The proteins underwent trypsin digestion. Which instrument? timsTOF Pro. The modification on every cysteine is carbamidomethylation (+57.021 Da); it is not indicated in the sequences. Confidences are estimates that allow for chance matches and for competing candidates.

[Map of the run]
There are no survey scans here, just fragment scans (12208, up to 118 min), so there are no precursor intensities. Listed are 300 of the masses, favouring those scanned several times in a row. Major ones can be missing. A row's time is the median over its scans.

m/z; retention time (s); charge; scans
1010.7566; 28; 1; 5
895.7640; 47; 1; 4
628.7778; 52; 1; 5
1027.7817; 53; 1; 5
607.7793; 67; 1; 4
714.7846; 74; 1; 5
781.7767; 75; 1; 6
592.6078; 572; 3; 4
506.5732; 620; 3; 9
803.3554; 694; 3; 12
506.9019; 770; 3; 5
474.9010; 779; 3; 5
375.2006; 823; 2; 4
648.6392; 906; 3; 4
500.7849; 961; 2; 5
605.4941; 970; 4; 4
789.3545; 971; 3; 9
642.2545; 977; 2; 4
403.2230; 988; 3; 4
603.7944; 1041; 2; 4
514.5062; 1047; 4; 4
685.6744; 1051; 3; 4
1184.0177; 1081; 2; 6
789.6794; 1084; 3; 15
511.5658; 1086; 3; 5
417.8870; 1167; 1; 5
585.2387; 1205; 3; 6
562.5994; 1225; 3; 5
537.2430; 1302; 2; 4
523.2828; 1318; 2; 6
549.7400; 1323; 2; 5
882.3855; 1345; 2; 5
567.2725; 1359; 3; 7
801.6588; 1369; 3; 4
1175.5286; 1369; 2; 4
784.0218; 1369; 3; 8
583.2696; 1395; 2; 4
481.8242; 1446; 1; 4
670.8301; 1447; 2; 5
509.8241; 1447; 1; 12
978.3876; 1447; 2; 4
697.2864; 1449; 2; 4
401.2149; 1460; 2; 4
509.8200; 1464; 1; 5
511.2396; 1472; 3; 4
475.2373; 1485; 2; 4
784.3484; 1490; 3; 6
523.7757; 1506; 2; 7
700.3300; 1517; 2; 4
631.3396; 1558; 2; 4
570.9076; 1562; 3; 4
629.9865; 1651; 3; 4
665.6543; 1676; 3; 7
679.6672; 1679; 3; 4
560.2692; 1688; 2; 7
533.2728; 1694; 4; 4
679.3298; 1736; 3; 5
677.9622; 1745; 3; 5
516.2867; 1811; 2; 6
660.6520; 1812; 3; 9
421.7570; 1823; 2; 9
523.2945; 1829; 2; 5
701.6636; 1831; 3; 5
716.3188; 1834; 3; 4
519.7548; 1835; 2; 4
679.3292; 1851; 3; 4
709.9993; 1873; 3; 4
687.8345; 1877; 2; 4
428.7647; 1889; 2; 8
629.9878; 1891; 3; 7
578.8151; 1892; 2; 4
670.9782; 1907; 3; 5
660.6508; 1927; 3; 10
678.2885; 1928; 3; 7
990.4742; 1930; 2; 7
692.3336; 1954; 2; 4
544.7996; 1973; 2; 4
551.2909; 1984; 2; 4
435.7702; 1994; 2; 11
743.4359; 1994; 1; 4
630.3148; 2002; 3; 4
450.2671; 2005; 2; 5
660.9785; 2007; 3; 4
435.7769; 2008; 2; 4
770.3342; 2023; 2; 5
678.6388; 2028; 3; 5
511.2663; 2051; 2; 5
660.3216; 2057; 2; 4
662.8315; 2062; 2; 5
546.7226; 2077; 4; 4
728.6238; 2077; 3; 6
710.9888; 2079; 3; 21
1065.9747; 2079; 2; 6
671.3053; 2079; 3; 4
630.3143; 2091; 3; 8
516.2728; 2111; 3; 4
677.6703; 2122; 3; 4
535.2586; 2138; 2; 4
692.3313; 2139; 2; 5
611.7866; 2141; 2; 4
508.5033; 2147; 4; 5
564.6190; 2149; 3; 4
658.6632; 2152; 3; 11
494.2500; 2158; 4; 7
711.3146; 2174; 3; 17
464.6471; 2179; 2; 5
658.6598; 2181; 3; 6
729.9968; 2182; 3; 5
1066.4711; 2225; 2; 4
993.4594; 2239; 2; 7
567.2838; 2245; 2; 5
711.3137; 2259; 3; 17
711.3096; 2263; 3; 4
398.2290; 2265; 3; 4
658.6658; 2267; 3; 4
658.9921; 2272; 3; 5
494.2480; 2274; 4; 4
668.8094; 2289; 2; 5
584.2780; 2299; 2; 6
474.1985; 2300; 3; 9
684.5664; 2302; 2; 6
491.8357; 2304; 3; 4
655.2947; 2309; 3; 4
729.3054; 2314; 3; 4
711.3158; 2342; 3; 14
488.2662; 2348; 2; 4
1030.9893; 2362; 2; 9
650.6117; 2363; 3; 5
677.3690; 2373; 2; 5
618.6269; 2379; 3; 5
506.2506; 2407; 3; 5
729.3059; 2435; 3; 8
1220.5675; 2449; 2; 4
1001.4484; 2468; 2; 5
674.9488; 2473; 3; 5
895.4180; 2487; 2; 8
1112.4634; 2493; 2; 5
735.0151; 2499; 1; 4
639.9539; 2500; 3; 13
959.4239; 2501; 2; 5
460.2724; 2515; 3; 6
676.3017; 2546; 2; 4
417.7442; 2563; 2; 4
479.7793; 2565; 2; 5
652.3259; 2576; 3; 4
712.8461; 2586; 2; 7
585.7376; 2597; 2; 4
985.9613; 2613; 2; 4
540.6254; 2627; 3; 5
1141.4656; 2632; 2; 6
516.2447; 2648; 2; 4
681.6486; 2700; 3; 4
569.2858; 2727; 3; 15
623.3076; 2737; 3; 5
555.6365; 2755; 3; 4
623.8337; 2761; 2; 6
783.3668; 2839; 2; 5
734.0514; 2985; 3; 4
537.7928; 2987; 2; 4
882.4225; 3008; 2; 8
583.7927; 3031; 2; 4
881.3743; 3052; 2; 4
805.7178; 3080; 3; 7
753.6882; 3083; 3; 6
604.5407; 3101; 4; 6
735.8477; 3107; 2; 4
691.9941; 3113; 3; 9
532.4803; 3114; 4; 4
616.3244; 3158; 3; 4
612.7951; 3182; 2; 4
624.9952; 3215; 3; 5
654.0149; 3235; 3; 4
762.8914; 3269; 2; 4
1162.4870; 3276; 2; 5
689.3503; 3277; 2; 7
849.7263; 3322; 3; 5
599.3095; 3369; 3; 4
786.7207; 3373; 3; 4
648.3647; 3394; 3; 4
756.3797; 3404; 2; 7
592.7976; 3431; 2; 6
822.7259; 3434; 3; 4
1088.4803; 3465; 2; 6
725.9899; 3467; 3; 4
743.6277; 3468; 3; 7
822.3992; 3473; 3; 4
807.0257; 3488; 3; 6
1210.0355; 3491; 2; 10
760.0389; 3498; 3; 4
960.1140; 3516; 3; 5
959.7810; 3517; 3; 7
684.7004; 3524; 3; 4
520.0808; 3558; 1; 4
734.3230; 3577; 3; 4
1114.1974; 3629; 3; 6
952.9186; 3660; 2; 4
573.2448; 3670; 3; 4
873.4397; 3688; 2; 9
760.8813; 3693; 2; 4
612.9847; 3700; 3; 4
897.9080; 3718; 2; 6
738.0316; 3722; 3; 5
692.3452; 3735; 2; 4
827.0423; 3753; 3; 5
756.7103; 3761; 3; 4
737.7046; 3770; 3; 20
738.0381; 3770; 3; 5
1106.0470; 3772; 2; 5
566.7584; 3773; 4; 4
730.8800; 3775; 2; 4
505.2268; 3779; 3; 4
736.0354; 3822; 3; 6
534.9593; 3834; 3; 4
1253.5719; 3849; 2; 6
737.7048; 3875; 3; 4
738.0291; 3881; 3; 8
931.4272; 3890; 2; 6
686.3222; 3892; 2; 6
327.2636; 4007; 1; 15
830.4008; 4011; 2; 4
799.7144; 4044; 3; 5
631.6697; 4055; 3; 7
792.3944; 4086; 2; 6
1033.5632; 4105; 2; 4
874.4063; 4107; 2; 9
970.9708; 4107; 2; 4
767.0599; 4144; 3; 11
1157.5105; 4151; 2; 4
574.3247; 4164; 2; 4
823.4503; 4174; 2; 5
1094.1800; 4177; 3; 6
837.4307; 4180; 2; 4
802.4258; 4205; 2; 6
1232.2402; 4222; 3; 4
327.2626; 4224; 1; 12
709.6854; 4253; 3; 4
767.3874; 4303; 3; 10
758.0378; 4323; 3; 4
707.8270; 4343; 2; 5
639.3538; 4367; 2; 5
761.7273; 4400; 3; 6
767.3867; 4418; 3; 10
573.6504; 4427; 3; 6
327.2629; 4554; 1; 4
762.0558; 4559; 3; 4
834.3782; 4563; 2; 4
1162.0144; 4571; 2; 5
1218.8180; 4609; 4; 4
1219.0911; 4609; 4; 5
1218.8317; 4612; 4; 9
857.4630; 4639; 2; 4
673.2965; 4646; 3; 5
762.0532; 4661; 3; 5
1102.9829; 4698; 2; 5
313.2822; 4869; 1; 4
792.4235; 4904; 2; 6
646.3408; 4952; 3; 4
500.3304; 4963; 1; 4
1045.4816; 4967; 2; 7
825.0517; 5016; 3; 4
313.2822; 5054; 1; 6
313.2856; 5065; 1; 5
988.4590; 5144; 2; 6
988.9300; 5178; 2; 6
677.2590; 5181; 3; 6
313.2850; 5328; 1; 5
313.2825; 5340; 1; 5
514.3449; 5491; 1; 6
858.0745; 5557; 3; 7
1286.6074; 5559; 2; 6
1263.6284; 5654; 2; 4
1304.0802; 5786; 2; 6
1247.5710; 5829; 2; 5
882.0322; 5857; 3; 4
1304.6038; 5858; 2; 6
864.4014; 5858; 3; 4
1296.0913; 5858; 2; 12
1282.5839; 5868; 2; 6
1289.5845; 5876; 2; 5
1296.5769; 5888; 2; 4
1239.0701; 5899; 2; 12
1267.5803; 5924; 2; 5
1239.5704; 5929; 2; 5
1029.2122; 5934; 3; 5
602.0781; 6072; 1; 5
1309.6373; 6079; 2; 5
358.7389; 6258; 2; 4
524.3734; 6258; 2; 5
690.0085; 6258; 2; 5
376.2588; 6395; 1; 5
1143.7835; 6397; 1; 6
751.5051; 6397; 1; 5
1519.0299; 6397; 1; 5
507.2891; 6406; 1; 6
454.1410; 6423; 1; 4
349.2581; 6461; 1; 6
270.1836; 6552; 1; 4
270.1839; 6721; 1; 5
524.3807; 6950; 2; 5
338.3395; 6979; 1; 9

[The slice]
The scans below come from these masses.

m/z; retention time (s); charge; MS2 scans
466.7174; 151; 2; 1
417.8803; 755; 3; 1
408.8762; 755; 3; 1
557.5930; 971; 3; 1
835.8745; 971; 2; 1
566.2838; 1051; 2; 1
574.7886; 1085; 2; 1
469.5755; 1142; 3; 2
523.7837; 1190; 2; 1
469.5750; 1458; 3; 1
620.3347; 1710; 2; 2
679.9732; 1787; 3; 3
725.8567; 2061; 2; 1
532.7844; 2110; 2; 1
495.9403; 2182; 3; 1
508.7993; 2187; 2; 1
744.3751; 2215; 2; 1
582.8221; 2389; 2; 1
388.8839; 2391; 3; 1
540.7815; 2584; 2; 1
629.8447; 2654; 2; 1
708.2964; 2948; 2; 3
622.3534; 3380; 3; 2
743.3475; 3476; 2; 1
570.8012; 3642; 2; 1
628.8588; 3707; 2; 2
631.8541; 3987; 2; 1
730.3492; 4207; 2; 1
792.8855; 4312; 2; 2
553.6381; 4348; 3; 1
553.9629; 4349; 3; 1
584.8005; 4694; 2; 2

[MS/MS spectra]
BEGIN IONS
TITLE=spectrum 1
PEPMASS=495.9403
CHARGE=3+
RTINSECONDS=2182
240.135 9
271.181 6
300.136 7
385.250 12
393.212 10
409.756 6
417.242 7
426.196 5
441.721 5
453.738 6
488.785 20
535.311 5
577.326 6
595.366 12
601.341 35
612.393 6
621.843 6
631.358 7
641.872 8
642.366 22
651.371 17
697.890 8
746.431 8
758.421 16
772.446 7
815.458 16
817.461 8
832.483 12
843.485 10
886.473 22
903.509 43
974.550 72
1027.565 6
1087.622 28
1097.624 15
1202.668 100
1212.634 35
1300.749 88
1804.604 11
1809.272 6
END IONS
Rank 1: GQVNLAAGYARPIR
Posterior probability: 99%
Alternative assignments: nothing close
Peak annotations: 271.181 y4++, 385.250 y3, 595.366 y5-NH3, 601.341 y11++, 612.393 y5, 642.366 y12-NH3++, 758.421 y6-NH3, 815.458 y7-NH3, 832.483 y7, 886.473 y8-NH3, 903.509 y8, 974.550 y9, 1087.622 y10, 1300.749 y12

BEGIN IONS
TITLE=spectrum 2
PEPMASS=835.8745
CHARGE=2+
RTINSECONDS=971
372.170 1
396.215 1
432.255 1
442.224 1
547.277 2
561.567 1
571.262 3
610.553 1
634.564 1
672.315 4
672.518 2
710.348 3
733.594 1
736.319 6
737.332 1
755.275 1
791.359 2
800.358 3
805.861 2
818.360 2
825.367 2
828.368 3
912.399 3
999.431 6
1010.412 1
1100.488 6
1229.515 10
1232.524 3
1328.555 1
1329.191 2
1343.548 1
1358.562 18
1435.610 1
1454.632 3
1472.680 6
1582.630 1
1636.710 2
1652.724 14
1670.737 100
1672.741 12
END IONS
Rank 1: AQIEETSSDYDREK
Posterior probability: 99%
Alternative assignments: nothing close
Peak annotations: 432.255 y3, 442.224 b4, 547.277 y4, 571.262 b5, 672.315 b6, 710.348 y5, 736.319 y12++, 791.359 y13-H2O++, 800.358 y13++, 825.367 y6, 828.368 b8-H2O, 912.399 y7, 999.431 y8, 1100.488 y9, 1229.515 y10, 1358.562 y11, 1454.632 y12-NH3, 1670.737 parent

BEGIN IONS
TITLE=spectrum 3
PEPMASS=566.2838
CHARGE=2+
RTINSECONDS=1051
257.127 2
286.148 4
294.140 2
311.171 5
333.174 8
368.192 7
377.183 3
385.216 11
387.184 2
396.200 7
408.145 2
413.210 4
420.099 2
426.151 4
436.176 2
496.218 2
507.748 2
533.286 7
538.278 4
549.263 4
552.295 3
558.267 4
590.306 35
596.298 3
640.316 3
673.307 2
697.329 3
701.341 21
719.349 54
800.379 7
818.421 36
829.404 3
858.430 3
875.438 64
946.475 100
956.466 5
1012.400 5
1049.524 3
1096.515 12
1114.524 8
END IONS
Rank 1: GQAGVEGSLADK
Posterior probability: 99%
Alternative assignments: nothing close
Peak annotations: 333.174 y3, 385.216 a5, 387.184 internal EGSL, 413.210 b5, 533.286 y5, 590.306 y6, 701.341 y7-H2O, 719.349 y7, 818.421 y8, 875.438 y9, 946.475 y10

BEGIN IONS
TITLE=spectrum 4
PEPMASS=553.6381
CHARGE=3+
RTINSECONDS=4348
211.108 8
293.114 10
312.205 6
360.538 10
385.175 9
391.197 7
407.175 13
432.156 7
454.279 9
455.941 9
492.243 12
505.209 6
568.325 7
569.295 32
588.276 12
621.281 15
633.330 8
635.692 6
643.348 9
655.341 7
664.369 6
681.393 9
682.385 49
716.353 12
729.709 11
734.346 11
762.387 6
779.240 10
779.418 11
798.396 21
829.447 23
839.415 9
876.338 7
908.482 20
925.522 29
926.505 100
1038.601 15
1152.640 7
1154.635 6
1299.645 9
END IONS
Rank 1: TIYENLPFLNGIHK
Posterior probability: 99%
Alternative assignments: nothing close
Peak annotations: 454.279 y4, 568.325 y5, 621.281 b5, 664.369 y6-NH3, 681.393 y6, 716.353 b6-H2O, 779.418 y13++, 908.482 y8-NH3, 925.522 y8, 1038.601 y9, 1152.640 y10

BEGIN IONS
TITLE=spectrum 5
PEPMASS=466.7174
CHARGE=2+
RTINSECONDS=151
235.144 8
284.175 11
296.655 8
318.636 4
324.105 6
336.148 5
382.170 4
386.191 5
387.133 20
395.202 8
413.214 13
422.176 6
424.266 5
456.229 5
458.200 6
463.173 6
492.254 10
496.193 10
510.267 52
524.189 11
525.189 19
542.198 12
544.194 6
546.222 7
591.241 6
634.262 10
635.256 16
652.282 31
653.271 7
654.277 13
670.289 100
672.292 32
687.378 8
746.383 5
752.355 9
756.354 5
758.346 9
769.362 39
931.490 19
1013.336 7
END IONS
Rank 1: YVCPEHK
Posterior probability: 99%
Alternative assignments: nothing close
Peak annotations: 235.144 a2, 284.175 y2, 387.133 internal CPE, 395.202 y3-H2O, 413.214 y3, 458.200 parent-NH3++, 492.254 y4-H2O, 510.267 y4, 524.189 internal CPEH, 652.282 y5-H2O, 653.271 y5-NH3, 670.289 y5, 769.362 y6

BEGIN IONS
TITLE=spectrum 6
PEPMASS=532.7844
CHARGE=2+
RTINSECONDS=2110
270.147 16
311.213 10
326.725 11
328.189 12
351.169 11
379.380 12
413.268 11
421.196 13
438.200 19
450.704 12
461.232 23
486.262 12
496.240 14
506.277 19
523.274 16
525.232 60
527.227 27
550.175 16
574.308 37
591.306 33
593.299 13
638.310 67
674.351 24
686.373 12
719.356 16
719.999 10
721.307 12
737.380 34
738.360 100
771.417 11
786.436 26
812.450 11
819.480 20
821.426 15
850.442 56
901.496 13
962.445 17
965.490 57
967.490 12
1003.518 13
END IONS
Rank 1: VDLVISSM[Oxidation]GK
Posterior probability: 99%
Alternative assignments: nothing close
Peak annotations: 328.189 b3, 351.169 y3, 438.200 y4, 461.232 y5-CH4SO, 525.232 y5, 638.310 y6, 737.380 y7, 901.496 y9-CH4SO, 965.490 y9

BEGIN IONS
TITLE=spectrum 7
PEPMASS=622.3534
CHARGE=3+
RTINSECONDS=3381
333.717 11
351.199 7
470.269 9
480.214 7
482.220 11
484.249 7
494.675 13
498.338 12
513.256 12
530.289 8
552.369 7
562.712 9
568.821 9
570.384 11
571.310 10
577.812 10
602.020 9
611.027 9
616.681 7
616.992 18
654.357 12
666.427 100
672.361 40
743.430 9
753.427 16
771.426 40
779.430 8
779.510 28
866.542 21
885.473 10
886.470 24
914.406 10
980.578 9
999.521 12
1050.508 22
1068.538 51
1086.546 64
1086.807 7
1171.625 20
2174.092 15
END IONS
Rank 1: ERIATTVNNSLPAPILR
Posterior probability: 99%
Alternative assignments: nothing close
Peak annotations: 333.717 y6++, 470.269 b4, 498.338 y4, 571.310 b5, 616.681 parent-NH3+++, 654.357 b6-H2O, 666.427 y6, 672.361 b6, 753.427 b7-H2O, 771.426 b7, 779.510 y7, 866.542 y8, 885.473 b8, 980.578 y9, 999.521 b9, 1068.538 b10-H2O, 1086.546 b10

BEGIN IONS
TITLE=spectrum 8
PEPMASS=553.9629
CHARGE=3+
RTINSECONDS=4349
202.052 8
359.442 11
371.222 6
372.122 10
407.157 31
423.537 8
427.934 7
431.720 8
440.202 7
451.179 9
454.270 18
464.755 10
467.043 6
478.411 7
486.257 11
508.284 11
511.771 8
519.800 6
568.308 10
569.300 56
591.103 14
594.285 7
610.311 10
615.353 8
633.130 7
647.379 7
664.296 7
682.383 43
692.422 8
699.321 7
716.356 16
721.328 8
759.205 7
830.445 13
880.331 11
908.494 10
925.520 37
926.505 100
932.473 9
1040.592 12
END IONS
Relative to scan 4, the neutral mass is about 0.97 Da heavier. The peaks in common include scan 4's y4. Moved by the same mass: scan 4's y5 to 569.300, y6 to 682.383, y8 to 926.505.
Rank 1: TIYENLPFLN[Deamidated]GIHK
Posterior probability: 75%
Alternative assignments: something else 25%
Peak annotations: 407.157 internal YEN, 454.270 y4, 569.300 y5, 682.383 y6, 716.356 b6-H2O, 830.445 parent++, 926.505 y8

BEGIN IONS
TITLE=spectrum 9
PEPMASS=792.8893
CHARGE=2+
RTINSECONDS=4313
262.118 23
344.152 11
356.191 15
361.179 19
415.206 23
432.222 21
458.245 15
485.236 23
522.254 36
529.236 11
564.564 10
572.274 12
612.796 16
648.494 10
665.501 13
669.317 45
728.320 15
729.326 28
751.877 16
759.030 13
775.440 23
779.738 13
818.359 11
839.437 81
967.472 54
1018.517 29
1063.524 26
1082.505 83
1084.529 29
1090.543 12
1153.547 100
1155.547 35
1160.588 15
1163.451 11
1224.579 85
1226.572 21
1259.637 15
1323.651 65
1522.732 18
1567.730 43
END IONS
Rank 1: unassigned

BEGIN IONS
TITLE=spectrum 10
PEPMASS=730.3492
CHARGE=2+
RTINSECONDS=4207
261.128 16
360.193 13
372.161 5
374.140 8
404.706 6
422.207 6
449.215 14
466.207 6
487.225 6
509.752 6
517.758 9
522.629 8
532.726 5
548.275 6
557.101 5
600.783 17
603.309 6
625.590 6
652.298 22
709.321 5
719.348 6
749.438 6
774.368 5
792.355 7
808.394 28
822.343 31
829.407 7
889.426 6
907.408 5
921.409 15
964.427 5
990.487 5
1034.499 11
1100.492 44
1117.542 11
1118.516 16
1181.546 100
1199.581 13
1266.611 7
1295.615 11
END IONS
Rank 1: M[Oxidation]IVPDHVPEM[Oxidation]IF
Posterior probability: 99%
Alternative assignments: nothing close
Peak annotations: 261.128 b2, 360.193 b3, 374.140 internal PEM[Oxidation], 404.706 b7++, 449.215 internal VPDH, 487.225 internal PEM[Oxidation]I, 517.758 b9++, 652.298 y5, 709.321 b6, 808.394 b7, 1034.499 b9, 1100.492 y9, 1117.542 b10-CH4SO, 1181.546 b10, 1199.581 y10

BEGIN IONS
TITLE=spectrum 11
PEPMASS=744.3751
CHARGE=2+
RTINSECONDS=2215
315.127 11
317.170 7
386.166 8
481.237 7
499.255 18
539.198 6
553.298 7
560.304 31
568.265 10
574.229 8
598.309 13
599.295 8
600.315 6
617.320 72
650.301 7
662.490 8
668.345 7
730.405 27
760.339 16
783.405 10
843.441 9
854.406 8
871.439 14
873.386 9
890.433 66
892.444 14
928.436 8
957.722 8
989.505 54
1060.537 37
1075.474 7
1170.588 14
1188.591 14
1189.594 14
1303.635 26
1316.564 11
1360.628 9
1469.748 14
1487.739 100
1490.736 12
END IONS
Rank 1: LADQAVCIGPASSAK
Posterior probability: 99%
Alternative assignments: nothing close
Peak annotations: 315.127 internal ADQ, 386.166 internal ADQA, 481.237 b5-H2O, 499.255 b5, 560.304 y6, 598.309 b6, 617.320 y7, 730.405 y8, 854.406 b8-NH3, 871.439 b8, 890.433 y9, 928.436 b9, 989.505 y10, 1060.537 y11, 1170.588 y12-H2O, 1188.591 y12, 1189.594 y12 iso1, 1303.635 y13, 1487.739 parent

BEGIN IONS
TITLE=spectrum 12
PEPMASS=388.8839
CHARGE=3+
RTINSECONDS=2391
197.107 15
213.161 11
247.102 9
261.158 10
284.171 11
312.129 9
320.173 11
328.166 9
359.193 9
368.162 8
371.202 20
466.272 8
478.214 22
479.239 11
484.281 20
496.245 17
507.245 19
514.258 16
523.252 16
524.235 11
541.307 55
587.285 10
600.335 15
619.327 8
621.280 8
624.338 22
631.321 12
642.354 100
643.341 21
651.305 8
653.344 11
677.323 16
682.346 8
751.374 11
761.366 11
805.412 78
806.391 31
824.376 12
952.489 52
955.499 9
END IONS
Rank 1: VLFYTGLSHK
Posterior probability: 99%
Alternative assignments: nothing close
Peak annotations: 213.161 b2, 261.158 internal LF, 284.171 y2, 359.193 internal TGLS, 371.202 y3, 466.272 y4-H2O, 484.281 y4, 541.307 y5, 624.338 b5, 642.354 y6, 805.412 y7, 952.489 y8

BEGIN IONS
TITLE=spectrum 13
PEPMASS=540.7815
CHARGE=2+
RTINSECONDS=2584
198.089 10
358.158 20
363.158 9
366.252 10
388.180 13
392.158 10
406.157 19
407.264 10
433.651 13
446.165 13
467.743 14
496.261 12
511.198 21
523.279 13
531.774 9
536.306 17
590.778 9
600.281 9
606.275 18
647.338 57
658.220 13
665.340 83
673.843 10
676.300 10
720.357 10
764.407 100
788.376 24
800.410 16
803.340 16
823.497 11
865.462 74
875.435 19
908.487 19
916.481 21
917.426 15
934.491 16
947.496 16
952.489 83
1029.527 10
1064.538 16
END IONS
Rank 1: GASTVEEFIK
Posterior probability: 99%
Alternative assignments: nothing close
Peak annotations: 198.089 b3-H2O, 358.158 internal VEE, 406.157 internal EEF, 407.264 y3, 467.743 y8-H2O++, 531.774 parent-H2O++, 536.306 y4, 647.338 y5-H2O, 665.340 y5, 764.407 y6, 803.340 b8-H2O, 865.462 y7, 934.491 y8-H2O, 952.489 y8

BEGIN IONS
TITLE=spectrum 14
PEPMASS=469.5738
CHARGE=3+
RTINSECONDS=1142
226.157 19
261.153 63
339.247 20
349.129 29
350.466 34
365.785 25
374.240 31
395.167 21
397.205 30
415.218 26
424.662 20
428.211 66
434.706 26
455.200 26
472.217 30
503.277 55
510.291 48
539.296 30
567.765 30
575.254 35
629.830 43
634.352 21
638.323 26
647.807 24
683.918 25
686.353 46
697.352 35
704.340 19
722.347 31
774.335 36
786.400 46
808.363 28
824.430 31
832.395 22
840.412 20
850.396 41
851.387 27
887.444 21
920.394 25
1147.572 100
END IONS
Rank 1: MKPVTEM[Oxidation]AEINK
Posterior probability: 99%
Alternative assignments: nothing close
Peak annotations: 261.153 y2, 374.240 y3, 428.211 internal AEIN, 503.277 y4, 539.296 b5-H2O, 629.830 y11-NH3++, 638.323 y11++, 686.353 b6, 704.340 y6-NH3, 786.400 y7-CH4SO, 832.395 y7-H2O, 850.396 y7, 887.444 y8-CH4SO, 1147.572 y10

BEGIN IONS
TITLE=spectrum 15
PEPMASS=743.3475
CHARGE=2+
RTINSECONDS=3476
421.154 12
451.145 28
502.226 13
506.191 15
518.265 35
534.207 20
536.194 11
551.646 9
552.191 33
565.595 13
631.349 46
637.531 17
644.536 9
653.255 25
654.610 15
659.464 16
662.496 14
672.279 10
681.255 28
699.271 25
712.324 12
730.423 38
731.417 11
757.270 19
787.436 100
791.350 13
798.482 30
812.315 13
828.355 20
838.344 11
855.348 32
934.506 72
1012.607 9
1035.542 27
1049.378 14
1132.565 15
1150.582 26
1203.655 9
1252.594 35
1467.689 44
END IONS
Rank 1: DGYDTFGVISAQGR
Posterior probability: 99%
Alternative assignments: nothing close
Peak annotations: 451.145 b4, 518.265 y5, 552.191 b5, 631.349 y6, 681.255 b6-H2O, 730.423 y7, 787.436 y8, 855.348 b8, 934.506 y9, 1035.542 y10, 1132.565 y11-H2O, 1150.582 y11

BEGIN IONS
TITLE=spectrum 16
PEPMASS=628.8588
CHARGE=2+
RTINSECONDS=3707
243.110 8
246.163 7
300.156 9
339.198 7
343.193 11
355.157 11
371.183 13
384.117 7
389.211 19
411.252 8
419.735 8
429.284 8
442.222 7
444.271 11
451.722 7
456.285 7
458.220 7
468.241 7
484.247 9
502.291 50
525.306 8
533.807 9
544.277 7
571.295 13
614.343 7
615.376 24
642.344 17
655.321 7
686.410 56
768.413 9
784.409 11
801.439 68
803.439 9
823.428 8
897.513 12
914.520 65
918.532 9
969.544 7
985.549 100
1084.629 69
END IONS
Rank 1: unassigned

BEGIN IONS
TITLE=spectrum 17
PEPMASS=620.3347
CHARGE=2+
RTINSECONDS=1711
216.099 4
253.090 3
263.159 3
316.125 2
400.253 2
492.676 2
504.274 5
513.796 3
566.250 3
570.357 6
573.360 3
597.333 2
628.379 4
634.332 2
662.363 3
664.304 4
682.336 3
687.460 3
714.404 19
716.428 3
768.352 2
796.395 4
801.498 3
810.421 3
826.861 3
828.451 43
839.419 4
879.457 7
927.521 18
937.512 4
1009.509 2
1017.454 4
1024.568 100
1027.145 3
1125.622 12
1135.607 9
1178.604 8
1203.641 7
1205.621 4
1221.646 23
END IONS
Rank 1: NTPVNSGGIGPVK
Posterior probability: 99%
Alternative assignments: nothing close
Peak annotations: 216.099 b2, 316.125 internal NSGG, 400.253 y4, 504.274 y11-NH3++, 570.357 y6, 714.404 y8, 828.451 y9, 927.521 y10, 1024.568 y11, 1125.622 y12

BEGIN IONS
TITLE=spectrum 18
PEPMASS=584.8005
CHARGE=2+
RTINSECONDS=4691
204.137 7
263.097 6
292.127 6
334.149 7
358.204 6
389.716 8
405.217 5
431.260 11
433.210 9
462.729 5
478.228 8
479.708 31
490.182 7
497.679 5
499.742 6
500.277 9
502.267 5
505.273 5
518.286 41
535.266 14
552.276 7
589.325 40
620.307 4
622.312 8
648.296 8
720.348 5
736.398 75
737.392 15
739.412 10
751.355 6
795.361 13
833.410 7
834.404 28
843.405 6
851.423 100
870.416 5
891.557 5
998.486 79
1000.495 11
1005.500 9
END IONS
Rank 1: GLFDFASNLGK
Posterior probability: 99%
Alternative assignments: nothing close
Peak annotations: 204.137 y2, 431.260 y4, 433.210 b4, 499.742 y9++, 500.277 y5-H2O, 518.286 y5, 589.325 y6, 720.348 b7-H2O, 736.398 y7, 833.410 y8-H2O, 834.404 y8-NH3, 851.423 y8, 998.486 y9

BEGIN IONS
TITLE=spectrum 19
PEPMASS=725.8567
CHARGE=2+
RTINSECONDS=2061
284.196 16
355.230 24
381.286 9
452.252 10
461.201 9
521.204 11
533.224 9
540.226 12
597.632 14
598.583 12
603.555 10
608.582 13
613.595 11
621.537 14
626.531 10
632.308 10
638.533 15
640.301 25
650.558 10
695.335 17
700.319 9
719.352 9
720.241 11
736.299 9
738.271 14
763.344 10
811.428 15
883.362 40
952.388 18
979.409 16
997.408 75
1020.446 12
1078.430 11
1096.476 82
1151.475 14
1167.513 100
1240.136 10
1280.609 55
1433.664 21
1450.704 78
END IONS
Rank 1: AVLAVNNEYTNN[Deamidated]K
Posterior probability: 50%
Alternative assignments: AVLAVNNEYTN[Deamidated]NK 35%; AVLAVNN[Deamidated]EYTNNK 10%
Peak annotations for the first candidate: 284.196 b3, 355.230 b4, 540.226 y9-NH3++, 632.308 y11-NH3++, 640.301 y5, 811.428 b8, 883.362 y7, 979.409 y8-H2O, 997.408 y8, 1096.476 y9, 1167.513 y10, 1280.609 y11, 1450.704 parent

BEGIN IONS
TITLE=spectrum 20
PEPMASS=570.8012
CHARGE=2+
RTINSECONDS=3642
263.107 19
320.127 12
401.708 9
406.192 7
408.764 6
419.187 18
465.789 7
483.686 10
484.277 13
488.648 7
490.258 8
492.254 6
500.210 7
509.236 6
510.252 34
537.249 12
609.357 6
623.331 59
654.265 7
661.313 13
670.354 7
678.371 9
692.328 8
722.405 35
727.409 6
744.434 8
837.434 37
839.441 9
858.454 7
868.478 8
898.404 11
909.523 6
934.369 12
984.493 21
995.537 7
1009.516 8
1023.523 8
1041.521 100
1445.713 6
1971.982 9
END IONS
Rank 1: VGFDVLYEAK
Posterior probability: 99%
Alternative assignments: nothing close
Peak annotations: 406.192 internal LYE, 419.187 b4, 510.252 y4, 623.331 y5, 722.405 y6, 837.434 y7, 984.493 y8, 1023.523 y9-H2O, 1041.521 y9

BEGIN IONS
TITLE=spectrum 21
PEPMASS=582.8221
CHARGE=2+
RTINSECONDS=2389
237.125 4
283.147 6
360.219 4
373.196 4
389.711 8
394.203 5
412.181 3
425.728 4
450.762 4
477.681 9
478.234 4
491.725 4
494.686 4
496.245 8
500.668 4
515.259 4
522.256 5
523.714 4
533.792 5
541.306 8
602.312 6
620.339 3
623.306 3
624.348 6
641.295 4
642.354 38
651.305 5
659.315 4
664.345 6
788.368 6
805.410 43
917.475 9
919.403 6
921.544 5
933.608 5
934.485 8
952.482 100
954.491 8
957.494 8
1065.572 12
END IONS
The same neutral mass as scan 12, in a different charge state and at about the same time. Recurring here: that scan's b5, y5, y6, y7 and y8.
Rank 1: VLFYTGLSHK
Posterior probability: 99%
Alternative assignments: nothing close
Peak annotations: 394.203 y7-H2O++, 541.306 y5, 624.348 b5, 642.354 y6, 805.410 y7, 934.485 y8-H2O, 952.482 y8, 1065.572 y9

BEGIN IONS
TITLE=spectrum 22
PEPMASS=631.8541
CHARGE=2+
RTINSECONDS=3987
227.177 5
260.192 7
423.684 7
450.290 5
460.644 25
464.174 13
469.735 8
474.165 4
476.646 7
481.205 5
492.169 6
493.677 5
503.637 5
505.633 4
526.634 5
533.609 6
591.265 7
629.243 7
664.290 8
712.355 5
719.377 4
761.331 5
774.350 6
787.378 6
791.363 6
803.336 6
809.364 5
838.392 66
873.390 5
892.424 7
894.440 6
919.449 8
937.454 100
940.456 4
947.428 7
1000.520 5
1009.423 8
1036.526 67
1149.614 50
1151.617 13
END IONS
Rank 1: ILVVDDNFSLK
Posterior probability: 99%
Alternative assignments: nothing close
Peak annotations: 227.177 b2, 260.192 y2, 464.174 internal DNFS, 492.169 internal DDNF, 838.392 y7, 919.449 y8-H2O, 937.454 y8, 1036.526 y9, 1149.614 y10

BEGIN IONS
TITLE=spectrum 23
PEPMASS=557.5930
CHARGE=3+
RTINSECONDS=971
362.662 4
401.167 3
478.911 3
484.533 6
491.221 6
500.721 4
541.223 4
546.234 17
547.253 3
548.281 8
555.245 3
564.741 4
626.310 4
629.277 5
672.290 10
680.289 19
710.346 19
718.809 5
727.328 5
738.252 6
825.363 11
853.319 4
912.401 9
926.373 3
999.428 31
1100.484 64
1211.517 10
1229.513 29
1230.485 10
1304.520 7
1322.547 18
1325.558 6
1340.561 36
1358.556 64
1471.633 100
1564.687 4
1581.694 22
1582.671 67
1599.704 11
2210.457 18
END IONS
The same neutral mass as scan 2, at another charge and at about the same time. The peaks in common include that scan's y5, y6, y7, y8, y9, y10 and y11.
Rank 1: AQIEETSSDYDREK
Posterior probability: 90%
Alternative assignments: nothing close
Peak annotations: 491.221 y8-H2O++, 710.346 y5, 727.328 y12-H2O++, 825.363 y6, 912.401 y7, 999.428 y8, 1100.484 y9, 1211.517 y10-H2O, 1229.513 y10, 1340.561 y11-H2O, 1358.556 y11, 1471.633 y12, 1581.694 y13-H2O, 1582.671 y13-NH3, 1599.704 y13

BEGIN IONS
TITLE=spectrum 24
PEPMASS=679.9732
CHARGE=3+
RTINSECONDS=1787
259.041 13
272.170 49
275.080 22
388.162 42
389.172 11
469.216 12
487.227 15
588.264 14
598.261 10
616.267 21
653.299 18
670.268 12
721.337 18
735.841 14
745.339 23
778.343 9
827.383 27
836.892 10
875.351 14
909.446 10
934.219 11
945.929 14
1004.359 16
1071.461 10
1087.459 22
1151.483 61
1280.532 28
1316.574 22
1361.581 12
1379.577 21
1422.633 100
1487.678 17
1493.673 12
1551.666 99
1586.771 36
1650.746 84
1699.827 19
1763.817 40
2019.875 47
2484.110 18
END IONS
Rank 1: CNIVEPM[Oxidation]TGQGYERDPR
Posterior probability: 90%
Alternative assignments: nothing close
Peak annotations: 272.170 y2, 275.080 b2, 388.162 b3, 469.216 b4-H2O, 487.227 b4, 598.261 b5-H2O, 616.267 b5, 875.351 b15-NH3++, 1422.633 y12, 1487.678 y13-CH4SO, 1551.666 y13, 1650.746 y14, 1699.827 y15-CH4SO, 1763.817 y15

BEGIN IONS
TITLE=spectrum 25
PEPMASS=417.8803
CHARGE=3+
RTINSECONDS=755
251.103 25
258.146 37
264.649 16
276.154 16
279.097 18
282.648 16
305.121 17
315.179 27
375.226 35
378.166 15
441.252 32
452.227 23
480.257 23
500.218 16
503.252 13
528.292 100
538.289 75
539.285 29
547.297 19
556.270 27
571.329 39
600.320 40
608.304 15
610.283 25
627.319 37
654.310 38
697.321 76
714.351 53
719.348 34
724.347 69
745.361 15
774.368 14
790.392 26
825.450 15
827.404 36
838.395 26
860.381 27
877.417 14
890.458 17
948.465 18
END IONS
Rank 1: SARVNADYVEK
Posterior probability: 99%
Alternative assignments: nothing close
Peak annotations: 251.103 internal DY-CO, 258.146 y2-H2O, 264.649 b5++, 276.154 y2, 279.097 internal DY, 315.179 b3, 375.226 y3, 378.166 internal DYV, 528.292 b5, 538.289 y4, 697.321 b7-NH3, 714.351 b7, 724.347 y6, 838.395 y7, 860.381 b8-NH3, 877.417 b8

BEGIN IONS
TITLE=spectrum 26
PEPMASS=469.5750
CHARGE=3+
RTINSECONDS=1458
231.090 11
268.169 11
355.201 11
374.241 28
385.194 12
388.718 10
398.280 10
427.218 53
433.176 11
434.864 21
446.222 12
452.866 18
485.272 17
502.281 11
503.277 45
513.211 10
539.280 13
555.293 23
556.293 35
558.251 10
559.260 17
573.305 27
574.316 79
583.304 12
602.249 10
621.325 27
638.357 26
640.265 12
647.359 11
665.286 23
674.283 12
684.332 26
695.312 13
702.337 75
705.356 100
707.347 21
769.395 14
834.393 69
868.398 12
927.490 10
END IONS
Rank 1: M[Oxidation]KPVTEMAEINK
Posterior probability: 90%
Alternative assignments: nothing close
Peak annotations: 374.241 y3, 427.218 internal PVTE, 433.176 internal TEMA, 485.272 y4-H2O, 503.277 y4, 555.293 b5-H2O, 573.305 b5, 574.316 y5, 621.325 y11-H2O++, 684.332 b6-H2O, 702.337 b6, 705.356 y6, 834.393 y7

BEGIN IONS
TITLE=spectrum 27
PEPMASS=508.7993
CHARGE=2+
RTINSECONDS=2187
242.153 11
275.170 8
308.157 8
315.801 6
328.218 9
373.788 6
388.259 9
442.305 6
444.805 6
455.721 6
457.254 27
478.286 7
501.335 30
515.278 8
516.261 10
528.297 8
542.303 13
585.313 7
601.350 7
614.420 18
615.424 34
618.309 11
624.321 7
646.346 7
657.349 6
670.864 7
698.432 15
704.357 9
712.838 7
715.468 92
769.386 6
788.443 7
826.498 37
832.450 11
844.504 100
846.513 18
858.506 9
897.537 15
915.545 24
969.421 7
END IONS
Rank 1: TAETLLLQK
Posterior probability: 99%
Alternative assignments: nothing close
Peak annotations: 275.170 y2, 388.259 y3, 501.335 y4, 516.261 b5, 614.420 y5, 698.432 y6-NH3, 715.468 y6, 826.498 y7-H2O, 844.504 y7, 897.537 y8-H2O, 915.545 y8

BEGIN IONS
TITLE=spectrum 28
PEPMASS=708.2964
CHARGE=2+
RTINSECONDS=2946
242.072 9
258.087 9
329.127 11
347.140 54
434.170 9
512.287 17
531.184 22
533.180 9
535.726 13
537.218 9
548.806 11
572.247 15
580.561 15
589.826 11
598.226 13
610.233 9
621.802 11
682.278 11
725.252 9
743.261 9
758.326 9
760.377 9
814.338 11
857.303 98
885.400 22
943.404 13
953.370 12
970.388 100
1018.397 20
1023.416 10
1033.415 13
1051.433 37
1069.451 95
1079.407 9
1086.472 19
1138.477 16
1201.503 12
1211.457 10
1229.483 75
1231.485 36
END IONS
Rank 1: DPGTCPDNIVCPA
Posterior probability: 99%
Alternative assignments: nothing close
Peak annotations: 258.087 internal CP, 329.127 y3-H2O, 347.140 y3, 531.184 b5, 610.233 b6-H2O, 725.252 b7-H2O, 743.261 b7, 857.303 b8, 885.400 y8, 953.370 b9-NH3, 970.388 b9, 1051.433 b10-H2O, 1069.451 b10, 1211.457 b11-H2O, 1229.483 b11

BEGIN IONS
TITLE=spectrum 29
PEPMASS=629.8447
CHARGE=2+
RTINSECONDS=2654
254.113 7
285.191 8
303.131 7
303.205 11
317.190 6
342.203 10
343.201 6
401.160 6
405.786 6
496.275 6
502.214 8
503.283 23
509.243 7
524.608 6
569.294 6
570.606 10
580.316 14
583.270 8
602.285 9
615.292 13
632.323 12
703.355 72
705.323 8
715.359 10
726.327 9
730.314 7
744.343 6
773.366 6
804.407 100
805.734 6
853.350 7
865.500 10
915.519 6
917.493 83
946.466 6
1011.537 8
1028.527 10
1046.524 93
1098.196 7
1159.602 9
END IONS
Rank 1: VIEITAEAEVGK
Posterior probability: 99%
Alternative assignments: nothing close
Peak annotations: 285.191 y3-H2O, 303.205 y3, 342.203 b3, 503.283 y5, 580.316 y11++, 615.292 y6-NH3, 632.323 y6, 703.355 y7, 804.407 y8, 917.493 y9, 1028.527 y10-H2O, 1046.524 y10, 1159.602 y11

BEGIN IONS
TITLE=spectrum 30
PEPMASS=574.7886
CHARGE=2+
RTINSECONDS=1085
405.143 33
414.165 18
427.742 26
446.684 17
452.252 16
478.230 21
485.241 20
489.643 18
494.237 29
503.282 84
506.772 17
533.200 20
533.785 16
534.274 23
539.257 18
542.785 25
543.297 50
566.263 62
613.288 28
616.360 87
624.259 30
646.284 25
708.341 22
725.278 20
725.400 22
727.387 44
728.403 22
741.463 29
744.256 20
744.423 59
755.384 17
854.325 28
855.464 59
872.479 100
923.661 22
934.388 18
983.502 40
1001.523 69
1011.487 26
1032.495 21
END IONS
Rank 1: M[Oxidation]EQQIDQIK
Posterior probability: 99%
Alternative assignments: nothing close
Peak annotations: 405.143 b3, 427.742 y7-H2O++, 503.282 y4, 533.200 b4, 542.785 parent-CH4SO++, 616.360 y5, 646.284 b5, 744.423 y6, 872.479 y7, 1001.523 y8

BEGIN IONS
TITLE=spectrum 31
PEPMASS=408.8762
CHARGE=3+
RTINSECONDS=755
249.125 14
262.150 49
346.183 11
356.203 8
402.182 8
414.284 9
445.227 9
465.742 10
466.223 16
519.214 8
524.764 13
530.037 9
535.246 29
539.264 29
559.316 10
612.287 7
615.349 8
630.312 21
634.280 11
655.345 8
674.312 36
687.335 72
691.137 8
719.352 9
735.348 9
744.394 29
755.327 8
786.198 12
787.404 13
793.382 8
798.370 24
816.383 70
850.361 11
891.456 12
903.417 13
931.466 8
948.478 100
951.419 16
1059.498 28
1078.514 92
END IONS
Rank 1: FEGSLRGTDSR
Posterior probability: 90%
Alternative assignments: nothing close
Peak annotations: 249.125 a2, 262.150 y2, 346.183 y6++, 465.742 y9-H2O++, 466.223 y9-NH3++, 535.246 y5, 539.264 y10++, 674.312 y6-NH3, 787.404 y7-NH3, 891.456 y8, 931.466 y9-NH3, 948.478 y9, 1059.498 y10-H2O

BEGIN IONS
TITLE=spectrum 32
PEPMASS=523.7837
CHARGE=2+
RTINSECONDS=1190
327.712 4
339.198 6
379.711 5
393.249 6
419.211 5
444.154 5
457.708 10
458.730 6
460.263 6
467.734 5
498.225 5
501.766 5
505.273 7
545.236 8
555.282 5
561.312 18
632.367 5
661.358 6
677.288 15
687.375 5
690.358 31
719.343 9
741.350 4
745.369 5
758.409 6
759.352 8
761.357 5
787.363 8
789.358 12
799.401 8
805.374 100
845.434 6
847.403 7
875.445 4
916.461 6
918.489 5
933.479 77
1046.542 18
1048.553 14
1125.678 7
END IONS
Rank 1: LKDETVWR
Posterior probability: 99%
Alternative assignments: nothing close
Peak annotations: 339.198 b3-H2O, 458.730 y7-NH3++, 460.263 y3, 561.312 y4, 690.358 y5, 787.363 y6-H2O, 805.374 y6, 916.461 y7-NH3, 933.479 y7

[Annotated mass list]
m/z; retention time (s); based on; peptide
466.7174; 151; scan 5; YVCPEHK
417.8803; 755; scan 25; SARVNADYVEK
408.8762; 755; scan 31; FEGSLRGTDSR
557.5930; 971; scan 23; AQIEETSSDYDREK
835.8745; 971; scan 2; AQIEETSSDYDREK
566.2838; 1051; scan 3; GQAGVEGSLADK
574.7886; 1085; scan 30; M[Oxidation]EQQIDQIK
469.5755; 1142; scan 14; MKPVTEM[Oxidation]AEINK
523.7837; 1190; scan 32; LKDETVWR
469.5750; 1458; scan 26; M[Oxidation]KPVTEMAEINK
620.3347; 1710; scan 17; NTPVNSGGIGPVK
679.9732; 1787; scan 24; CNIVEPM[Oxidation]TGQGYERDPR
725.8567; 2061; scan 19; AVLAVNNEYTNN[Deamidated]K (site uncertain)
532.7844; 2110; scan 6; VDLVISSM[Oxidation]GK
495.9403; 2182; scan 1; GQVNLAAGYARPIR
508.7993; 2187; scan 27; TAETLLLQK
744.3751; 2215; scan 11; LADQAVCIGPASSAK
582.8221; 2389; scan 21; VLFYTGLSHK
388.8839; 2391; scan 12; VLFYTGLSHK
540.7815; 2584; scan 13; GASTVEEFIK
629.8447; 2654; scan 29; VIEITAEAEVGK
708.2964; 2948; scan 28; DPGTCPDNIVCPA
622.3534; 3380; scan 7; ERIATTVNNSLPAPILR
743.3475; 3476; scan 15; DGYDTFGVISAQGR
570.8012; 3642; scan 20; VGFDVLYEAK
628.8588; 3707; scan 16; no label
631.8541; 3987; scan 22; ILVVDDNFSLK
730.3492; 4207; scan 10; M[Oxidation]IVPDHVPEM[Oxidation]IF
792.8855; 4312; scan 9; no label
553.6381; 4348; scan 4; TIYENLPFLNGIHK
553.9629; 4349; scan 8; TIYENLPFLN[Deamidated]GIHK (uncertain)
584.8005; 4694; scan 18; GLFDFASNLGK